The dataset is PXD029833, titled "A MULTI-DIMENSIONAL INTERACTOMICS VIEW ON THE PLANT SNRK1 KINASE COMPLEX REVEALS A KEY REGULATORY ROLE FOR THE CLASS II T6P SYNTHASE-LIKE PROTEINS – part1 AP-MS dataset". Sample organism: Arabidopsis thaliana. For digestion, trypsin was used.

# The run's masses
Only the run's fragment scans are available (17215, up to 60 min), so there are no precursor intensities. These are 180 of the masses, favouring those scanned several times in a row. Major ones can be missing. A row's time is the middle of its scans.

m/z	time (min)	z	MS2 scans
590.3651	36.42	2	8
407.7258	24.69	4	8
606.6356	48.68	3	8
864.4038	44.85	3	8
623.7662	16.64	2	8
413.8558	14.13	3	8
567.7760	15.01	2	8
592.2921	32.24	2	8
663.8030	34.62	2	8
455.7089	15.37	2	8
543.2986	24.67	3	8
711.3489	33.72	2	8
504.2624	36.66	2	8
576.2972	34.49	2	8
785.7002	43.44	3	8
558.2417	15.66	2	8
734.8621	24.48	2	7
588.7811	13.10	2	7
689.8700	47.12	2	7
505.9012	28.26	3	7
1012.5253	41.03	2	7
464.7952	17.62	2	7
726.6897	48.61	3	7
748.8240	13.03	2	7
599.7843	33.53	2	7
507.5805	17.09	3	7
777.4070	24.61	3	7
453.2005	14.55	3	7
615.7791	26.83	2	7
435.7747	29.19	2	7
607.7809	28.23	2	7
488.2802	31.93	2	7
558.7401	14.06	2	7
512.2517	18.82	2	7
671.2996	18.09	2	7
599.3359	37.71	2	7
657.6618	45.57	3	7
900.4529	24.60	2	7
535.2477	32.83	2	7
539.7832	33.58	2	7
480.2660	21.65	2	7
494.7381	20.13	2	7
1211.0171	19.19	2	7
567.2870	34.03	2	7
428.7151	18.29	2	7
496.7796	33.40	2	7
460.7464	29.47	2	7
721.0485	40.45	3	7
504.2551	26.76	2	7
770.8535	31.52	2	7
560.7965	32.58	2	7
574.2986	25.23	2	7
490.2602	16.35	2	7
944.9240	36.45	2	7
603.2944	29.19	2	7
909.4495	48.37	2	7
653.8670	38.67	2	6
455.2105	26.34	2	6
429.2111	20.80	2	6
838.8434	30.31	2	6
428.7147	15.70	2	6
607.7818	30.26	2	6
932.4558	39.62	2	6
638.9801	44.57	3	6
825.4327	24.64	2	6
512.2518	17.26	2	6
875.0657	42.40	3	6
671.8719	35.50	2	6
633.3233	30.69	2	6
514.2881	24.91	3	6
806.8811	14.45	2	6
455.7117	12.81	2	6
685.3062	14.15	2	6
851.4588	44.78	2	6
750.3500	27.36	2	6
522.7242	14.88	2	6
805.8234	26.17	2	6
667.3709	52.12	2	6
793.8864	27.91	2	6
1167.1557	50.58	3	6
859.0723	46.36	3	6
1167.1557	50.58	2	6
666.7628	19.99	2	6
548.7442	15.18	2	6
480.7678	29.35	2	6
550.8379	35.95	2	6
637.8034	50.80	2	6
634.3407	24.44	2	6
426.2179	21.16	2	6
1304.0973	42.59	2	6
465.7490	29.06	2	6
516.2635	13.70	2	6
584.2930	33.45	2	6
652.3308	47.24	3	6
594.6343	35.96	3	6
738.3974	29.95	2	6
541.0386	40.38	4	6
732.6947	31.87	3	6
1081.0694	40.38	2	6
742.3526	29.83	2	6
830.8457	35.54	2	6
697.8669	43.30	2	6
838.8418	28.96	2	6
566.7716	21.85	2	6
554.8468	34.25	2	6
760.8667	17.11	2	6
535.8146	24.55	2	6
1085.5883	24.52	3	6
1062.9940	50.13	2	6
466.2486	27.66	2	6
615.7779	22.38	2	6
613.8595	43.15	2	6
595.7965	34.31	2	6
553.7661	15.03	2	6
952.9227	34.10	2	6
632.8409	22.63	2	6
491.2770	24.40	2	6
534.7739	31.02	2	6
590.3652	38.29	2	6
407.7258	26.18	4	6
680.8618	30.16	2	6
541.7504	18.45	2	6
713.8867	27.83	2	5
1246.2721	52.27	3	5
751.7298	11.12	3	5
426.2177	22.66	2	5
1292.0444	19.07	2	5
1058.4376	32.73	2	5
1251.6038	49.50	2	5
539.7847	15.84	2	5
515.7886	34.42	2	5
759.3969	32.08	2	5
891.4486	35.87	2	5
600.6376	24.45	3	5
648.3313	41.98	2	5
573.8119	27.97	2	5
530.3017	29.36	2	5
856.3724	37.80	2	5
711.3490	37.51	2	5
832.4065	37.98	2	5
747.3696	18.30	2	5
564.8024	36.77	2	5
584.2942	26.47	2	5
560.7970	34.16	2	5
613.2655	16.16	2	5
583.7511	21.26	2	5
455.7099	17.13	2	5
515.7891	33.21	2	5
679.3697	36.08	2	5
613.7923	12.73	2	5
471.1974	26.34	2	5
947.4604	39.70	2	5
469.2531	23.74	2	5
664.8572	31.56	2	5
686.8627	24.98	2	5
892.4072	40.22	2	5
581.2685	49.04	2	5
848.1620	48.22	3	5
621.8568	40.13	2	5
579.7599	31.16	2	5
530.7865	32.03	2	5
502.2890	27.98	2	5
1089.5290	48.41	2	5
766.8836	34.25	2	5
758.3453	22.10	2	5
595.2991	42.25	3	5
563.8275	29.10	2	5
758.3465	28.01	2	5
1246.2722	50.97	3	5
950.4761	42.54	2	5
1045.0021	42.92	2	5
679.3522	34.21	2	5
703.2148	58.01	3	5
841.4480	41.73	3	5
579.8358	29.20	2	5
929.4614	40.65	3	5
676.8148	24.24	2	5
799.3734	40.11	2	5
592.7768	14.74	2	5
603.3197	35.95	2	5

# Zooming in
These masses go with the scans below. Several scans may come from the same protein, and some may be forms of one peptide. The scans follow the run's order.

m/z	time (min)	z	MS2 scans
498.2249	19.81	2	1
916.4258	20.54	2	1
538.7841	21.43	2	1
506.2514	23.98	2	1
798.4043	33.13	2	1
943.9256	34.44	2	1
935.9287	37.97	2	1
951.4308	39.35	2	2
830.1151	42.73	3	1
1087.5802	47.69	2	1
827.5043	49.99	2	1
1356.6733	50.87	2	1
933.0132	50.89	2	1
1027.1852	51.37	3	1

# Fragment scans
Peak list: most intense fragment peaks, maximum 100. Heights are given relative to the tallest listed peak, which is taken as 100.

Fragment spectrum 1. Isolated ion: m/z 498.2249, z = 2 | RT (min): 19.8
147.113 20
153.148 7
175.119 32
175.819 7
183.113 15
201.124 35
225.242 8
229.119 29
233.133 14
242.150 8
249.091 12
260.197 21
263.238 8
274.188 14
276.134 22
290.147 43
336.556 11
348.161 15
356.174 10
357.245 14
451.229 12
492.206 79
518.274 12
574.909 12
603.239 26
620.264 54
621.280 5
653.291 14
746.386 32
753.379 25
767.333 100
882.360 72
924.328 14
Best match: LDFQSDDR 0.99
Protein: Protein transport protein SEC31 homolog B (SEC31B, Q8L611)
Labelled peaks: 767.33: y6; 492.21: y4; 882.36: y7; 620.26: y5; 290.15: y2; 201.12: a2; 175.12: y1; 229.12: b2; 603.24: y5-NH3; 276.13: int. FQ

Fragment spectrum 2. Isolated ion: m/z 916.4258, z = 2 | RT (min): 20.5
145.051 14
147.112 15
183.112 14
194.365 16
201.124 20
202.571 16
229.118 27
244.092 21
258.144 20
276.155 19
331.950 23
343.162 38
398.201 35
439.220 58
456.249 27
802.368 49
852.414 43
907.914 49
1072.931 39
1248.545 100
Best match: VENLQSHDNNEIYEK 0.99
Protein: Importin subunit alpha-4 (IMPA4, O80480)
Labelled peaks: 1248.55: y10; 439.22: y3; 802.37: y13²⁺; 907.91: parent-NH3²⁺; 343.16: b3; 456.25: b4; 229.12: b2; 244.09: int. EN; 201.12: a2; 258.14: y2-H2O; 276.16: y2; 147.11: y1

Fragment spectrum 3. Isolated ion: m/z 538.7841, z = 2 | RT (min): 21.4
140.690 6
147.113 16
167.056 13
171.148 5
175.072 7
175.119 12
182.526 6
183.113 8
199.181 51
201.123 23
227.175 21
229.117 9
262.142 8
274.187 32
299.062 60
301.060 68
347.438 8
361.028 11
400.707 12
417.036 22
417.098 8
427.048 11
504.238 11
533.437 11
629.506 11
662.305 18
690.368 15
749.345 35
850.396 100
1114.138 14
Best match: LLTSASDDVR 0.99
Protein: Importin subunit alpha-4 (IMPA4, O80480)
Labelled peaks: 850.40: y8; 199.18: a2; 749.35: y7; 274.19: y2; 227.18: b2; 662.31: y6; 175.12: y1; 504.24: y4

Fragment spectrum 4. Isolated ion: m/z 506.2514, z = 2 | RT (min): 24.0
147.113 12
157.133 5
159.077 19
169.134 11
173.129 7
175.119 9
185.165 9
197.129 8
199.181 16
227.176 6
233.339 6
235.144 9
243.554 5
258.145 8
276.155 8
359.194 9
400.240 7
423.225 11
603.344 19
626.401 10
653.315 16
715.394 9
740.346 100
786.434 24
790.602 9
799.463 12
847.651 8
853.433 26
Best match: SAISTEFEK 0.99
Protein: Adenylyl cyclase (DL3860C, Q1JPP0)
Labelled peaks: 740.35: y6; 853.43: y7; 159.08: b2; 653.32: y5; 147.11: y1; 423.23: y3; 359.19: b4; 276.16: y2; 258.15: y2-H2O

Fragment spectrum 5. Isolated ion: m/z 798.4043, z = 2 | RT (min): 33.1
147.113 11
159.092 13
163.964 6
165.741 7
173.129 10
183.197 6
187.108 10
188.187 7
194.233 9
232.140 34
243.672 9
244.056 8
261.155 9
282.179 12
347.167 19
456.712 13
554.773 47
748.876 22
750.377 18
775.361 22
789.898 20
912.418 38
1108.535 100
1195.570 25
Best match: VSLTSPVHVDVDDGR 0.99
Protein: DEAD-box ATP-dependent RNA helicase 51 (RH51, Q9LIH9)
Labelled peaks: 1108.54: y10; 554.77: y10²⁺; 912.42: y8; 232.14: y2; 1195.57: y11; 748.88: y14²⁺; 775.36: y7; 789.90: parent-NH3²⁺; 347.17: y3; 456.71: y8²⁺; 282.18: b3-H2O; 187.11: b2

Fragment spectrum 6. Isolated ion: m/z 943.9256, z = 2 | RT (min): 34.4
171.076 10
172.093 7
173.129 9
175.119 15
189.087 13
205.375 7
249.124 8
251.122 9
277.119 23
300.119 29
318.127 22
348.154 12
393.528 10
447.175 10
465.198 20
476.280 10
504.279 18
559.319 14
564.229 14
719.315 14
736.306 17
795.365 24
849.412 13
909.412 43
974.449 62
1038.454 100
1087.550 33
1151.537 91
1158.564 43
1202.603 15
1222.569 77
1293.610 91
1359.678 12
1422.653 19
Best match: TSEFEAAIENGDM[Oxidation]TSLR 0.99
Protein: Protein transport protein SEC31 homolog B (SEC31B, Q8L611)
Labelled peaks: 1038.45: y9; 1151.54: y10; 1293.61: y12; 1222.57: y11; 974.45: y9-CH4SO; 909.41: y8; 300.12: b3-H2O; 795.37: y7; 277.12: int. EF; 318.13: b3; 465.20: b4; 1422.65: y13; 736.31: b7; 175.12: y1; 559.32: y5-CH4SO; 189.09: b2; 348.15: int. FEA; 476.28: y4; 171.08: b2-H2O; 249.12: int. EF-CO

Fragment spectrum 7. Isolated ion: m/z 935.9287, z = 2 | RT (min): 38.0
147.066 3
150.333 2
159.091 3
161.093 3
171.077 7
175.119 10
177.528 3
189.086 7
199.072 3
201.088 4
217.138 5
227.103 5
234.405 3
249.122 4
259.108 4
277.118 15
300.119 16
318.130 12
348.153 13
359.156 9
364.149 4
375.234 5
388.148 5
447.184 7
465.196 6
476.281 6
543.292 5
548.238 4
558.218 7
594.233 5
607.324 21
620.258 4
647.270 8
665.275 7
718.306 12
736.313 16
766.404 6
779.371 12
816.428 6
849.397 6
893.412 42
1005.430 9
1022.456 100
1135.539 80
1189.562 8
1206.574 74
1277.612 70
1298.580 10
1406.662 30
Relative to scan 6, the neutral mass is about 15.99 Da lighter. Recurring here: that scan's b2, b3, b4, b7, y1 and y4. Moved by the same mass: scan 6's y7 to 779.37, y8 to 893.41, y9 to 1022.46, y10 to 1135.54, y11 to 1206.57.
Best match: TSEFEAAIENGDMTSLR 0.99
Protein: Protein transport protein SEC31 homolog B (SEC31B, Q8L611)
Labelled peaks: 1022.46: y9; 1135.54: y10; 1206.57: y11; 1277.61: y12; 893.41: y8; 1406.66: y13; 607.32: y5; 300.12: b3-H2O; 736.31: b7; 277.12: int. EF; 348.15: int. FEA; 779.37: y7; 718.31: b7-H2O; 318.13: b3; 175.12: y1; 1005.43: y9-NH3; 647.27: b6-H2O; 171.08: b2-H2O; 189.09: b2; 447.18: b4-H2O; 665.28: b6; 465.20: b4; 849.40: b8; 476.28: y4; 375.23: y3; 594.23: b5; 201.09: int. EA; 249.12: int. EF-CO; 259.11: int. EF-H2O; 364.15: int. SEF; 161.09: a2

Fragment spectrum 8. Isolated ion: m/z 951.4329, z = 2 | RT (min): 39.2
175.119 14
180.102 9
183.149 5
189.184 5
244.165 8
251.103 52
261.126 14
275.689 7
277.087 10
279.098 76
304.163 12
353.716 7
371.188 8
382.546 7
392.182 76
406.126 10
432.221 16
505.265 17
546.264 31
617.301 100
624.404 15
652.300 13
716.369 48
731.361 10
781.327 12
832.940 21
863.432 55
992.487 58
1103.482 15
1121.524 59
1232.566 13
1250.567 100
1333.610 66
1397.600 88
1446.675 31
Best match: DYLLM[Oxidation]EEEFVANQER 0.99
Protein: 26S proteasome regulatory subunit 4 homolog A (RPT2A, Q9SZD4) (or a close relative)
Labelled peaks: 1250.57: y10; 617.30: y5; 1397.60: y11; 279.10: b2; 392.18: b3; 1333.61: y11-CH4SO; 1121.52: y9; 992.49: y8; 863.43: y7; 251.10: a2; 716.37: y6; 546.26: y4; 505.27: b4; 432.22: y3; 261.13: int. LM[Oxidation]; 175.12: y1; 652.30: b5; 1232.57: y10-H2O; 304.16: y2; 277.09: int. M[Oxidation]E; 406.13: int. M[Oxidation]EE

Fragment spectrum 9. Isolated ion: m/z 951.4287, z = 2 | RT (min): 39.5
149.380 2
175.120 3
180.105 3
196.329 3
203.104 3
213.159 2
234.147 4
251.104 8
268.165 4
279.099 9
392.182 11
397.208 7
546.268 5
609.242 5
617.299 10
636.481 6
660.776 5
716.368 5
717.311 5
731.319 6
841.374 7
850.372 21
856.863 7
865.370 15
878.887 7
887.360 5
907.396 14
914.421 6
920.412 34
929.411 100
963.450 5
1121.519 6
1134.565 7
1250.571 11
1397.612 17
Same precursor as scan 8 and at about the same time. Shared peaks include that scan's b3, y1, y4, y5, y6, y9, y10 and y11.
Best match: DYLLM[Oxidation]EEEFVANQER 0.99
Protein: 26S proteasome regulatory subunit 4 homolog A (RPT2A, Q9SZD4) (or a close relative)
Labelled peaks: 1397.61: y11; 392.18: b3; 1250.57: y10; 617.30: y5; 279.10: b2; 251.10: a2; 1121.52: y9; 716.37: y6; 546.27: y4; 175.12: y1

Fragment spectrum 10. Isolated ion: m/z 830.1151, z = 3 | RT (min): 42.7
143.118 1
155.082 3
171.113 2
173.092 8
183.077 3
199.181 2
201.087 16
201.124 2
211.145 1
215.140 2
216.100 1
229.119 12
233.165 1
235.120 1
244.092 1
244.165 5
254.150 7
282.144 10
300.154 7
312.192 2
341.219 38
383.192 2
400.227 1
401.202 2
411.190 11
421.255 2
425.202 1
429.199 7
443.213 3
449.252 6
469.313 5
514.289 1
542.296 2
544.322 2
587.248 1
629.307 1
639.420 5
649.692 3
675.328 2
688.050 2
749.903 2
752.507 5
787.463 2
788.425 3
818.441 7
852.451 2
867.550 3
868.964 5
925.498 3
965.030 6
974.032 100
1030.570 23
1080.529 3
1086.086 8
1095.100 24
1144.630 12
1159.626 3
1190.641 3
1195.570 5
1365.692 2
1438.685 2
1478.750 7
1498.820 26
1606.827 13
Best match: EAVELPLTHPELYEDIGIKPPK 0.99
Protein: 26S proteasome regulatory subunit 4 homolog A (RPT2A, Q9SZD4) (or a close relative)
Labelled peaks: 974.03: y17²⁺; 341.22: y3; 1498.82: y13; 1095.10: y19²⁺; 1030.57: y18²⁺; 201.09: b2; 1144.63: y20²⁺; 229.12: int. VE; 411.19: b4-H2O; 282.14: b3-H2O; 1086.09: y19-H2O²⁺; 173.09: a2; 300.15: b3; 818.44: y14²⁺; 429.20: b4; 449.25: int. PLTH; 965.03: y17-H2O²⁺; 868.96: y15²⁺; 752.51: y7; 639.42: y6; 469.31: y4; 244.17: y2; 183.08: b2-H2O; 1159.63: y10; 925.50: y16²⁺; 215.14: int. LT; 201.12: int. VE-CO; 749.90: y13²⁺; 401.20: a4; 171.11: y3²⁺; 312.19: int. PLT; 211.15: int. LP; 235.12: int. HP

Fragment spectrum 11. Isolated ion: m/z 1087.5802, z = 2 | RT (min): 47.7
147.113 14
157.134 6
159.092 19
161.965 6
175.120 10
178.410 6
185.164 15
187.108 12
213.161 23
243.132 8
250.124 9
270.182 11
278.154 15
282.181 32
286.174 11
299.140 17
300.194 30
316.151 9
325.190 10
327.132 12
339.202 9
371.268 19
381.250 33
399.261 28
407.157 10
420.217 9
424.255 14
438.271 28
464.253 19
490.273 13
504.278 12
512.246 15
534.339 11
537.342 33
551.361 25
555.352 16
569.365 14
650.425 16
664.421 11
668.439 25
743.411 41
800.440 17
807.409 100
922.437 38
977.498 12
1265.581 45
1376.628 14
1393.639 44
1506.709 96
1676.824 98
Best match: VLSVVGILQDEVDPM[Oxidation]VSVMK 0.99
Protein: 26S proteasome regulatory subunit 4 homolog A (RPT2A, Q9SZD4) (or a close relative)
Labelled peaks: 807.41: y7; 1676.82: y15; 1506.71: y13; 1265.58: y11; 1393.64: y12; 743.41: y7-CH4SO; 922.44: y8; 381.25: b4-H2O; 537.34: b6-H2O; 282.18: b3-H2O; 300.19: b3; 399.26: b4; 668.44: b7; 213.16: b2; 371.27: a4; 464.25: y4; 555.35: b6; 650.43: b7-H2O; 185.16: a2; 278.15: y2; 1376.63: y12-NH3; 147.11: y1; 187.11: int. SV; 270.18: int. VGI; 286.17: int. SVV

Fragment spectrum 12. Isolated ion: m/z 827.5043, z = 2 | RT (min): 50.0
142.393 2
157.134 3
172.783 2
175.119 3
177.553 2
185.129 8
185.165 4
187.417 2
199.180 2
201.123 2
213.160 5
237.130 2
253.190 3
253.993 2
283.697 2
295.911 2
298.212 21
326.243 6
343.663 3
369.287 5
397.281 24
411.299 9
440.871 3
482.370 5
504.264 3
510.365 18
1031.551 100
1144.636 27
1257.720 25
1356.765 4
Best match: ALLVLIPEELQFIR 0.90
Protein: DEAD-box ATP-dependent RNA helicase 51 (RH51, Q9LIH9)
Labelled peaks: 1031.55: y8; 1144.64: y9; 1257.72: y10; 397.28: b4; 298.21: b3; 510.37: b5; 185.13: b2; 326.24: int. LLV; 369.29: a4; 482.37: a5; 213.16: int. LV; 185.17: int. LV-CO; 157.13: a2; 175.12: y1

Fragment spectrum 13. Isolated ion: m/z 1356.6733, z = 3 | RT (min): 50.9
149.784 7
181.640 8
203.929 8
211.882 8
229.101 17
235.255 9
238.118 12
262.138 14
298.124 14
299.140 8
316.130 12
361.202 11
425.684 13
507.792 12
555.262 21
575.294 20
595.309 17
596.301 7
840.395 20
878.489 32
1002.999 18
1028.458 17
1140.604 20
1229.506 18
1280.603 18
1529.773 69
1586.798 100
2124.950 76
Best match: GTPMSVGNLEELIDENHAIVSSSVGPEYYVGILSFVDK selected as M+2 0.45; or GTPMSVGNLEELIDEN[Deamidated]HAIVSSSVGPEYYVGILSFVDK selected as M+1 0.05; or GTPMSVGN[Deamidated]LEELIDENHAIVSSSVGPEYYVGILSFVDK selected as M+1 0.05
Protein: 26S proteasome regulatory subunit 4 homolog A (RPT2A, Q9SZD4) (or a close relative), if the peptide is right
Labelled peaks (top candidate): 1586.80: y14; 1529.77: y13; 878.49: y8; 555.26: b6-H2O; 1140.60: y10; 840.40: b9-NH3; 595.31: y5; 262.14: y2; 316.13: int. PMS; 238.12: b3-H2O; 361.20: y3

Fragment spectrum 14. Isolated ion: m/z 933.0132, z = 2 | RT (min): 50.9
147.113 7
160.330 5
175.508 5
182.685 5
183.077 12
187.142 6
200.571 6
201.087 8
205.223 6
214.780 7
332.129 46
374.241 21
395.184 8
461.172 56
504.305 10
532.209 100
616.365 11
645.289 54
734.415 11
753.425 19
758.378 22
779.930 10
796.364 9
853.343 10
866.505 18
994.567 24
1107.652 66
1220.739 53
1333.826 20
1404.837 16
Best match: [Acetyl]-SAMEALILQLHEIGAVK 0.99
Protein: Uridine 5'-monophosphate synthase (PYRE-F, Q42586)
Labelled peaks: 532.21: b5; 1107.65: y10; 461.17: b4; 645.29: b6; 1220.74: y11; 332.13: b3; 994.57: y9; 758.38: b7; 374.24: y4; 1333.83: y12; 753.43: y7; 866.51: y8; 1404.84: y13; 183.08: b2-H2O; 616.37: y6; 201.09: b2; 147.11: y1

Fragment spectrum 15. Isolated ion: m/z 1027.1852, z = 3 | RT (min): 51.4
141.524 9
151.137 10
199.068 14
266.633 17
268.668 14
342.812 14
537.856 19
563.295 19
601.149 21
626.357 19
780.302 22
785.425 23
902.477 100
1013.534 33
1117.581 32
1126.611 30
Best match: IDPLNLEAFLVEASESYASQPEIQLM[Oxidation]R 0.60
Protein: At1g70770 (F15H11.2, Q9S791), if the peptide is right
Labelled peaks: 902.48: y7; 1013.53: b9; 1117.58: y9; 1126.61: b10; 563.30: y4

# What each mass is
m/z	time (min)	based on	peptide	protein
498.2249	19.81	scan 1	LDFQSDDR	SEC31B
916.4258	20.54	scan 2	VENLQSHDNNEIYEK	IMPA4
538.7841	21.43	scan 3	LLTSASDDVR	IMPA4
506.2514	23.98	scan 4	SAISTEFEK	Adenylyl cyclase (Q1JPP0)
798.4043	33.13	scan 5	VSLTSPVHVDVDDGR	RH51
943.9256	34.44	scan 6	TSEFEAAIENGDM[Oxidation]TSLR	SEC31B
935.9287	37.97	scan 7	TSEFEAAIENGDMTSLR	SEC31B
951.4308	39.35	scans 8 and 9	DYLLM[Oxidation]EEEFVANQER	RPT2A (or a close relative)
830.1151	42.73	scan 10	EAVELPLTHPELYEDIGIKPPK	RPT2A (or a close relative)
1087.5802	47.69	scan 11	VLSVVGILQDEVDPM[Oxidation]VSVMK	RPT2A (or a close relative)
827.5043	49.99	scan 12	ALLVLIPEELQFIR	RH51
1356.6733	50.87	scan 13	GTPMSVGNLEELIDENHAIVSSSVGPEYYVGILSFVDK selected as M+2 (only a guess)	RPT2A (or a close relative), if the peptide is right
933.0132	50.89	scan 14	[Acetyl]-SAMEALILQLHEIGAVK	PYRE-F
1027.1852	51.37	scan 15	IDPLNLEAFLVEASESYASQPEIQLM[Oxidation]R (uncertain)	F15H11.2, if the peptide is right

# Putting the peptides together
- Scans 1, 6 and 7: 2 peptides of Protein transport protein SEC31 homolog B (SEC31B, Q8L611). These scans cover residues 46-53 and 408-424 of its 1104 residues.
- Scans 2 and 3: 2 peptides of Importin subunit alpha-4 (IMPA4, O80480). These scans cover residues 173-182 and 478-492 of its 538 residues.
- Scans 5 and 12: 2 peptides of DEAD-box ATP-dependent RNA helicase 51 (RH51, Q9LIH9). These scans cover residues 287-301 and 435-448 of its 568 residues.
- Scans 8, 9, 10 and 11: 3 peptides of 26S proteasome regulatory subunit 4 homolog A (RPT2A, Q9SZD4). These scans cover residues 73-87, 159-178 and 202-223 of its 443 residues. Each could also come from a close relative. Scan 13 may belong here too.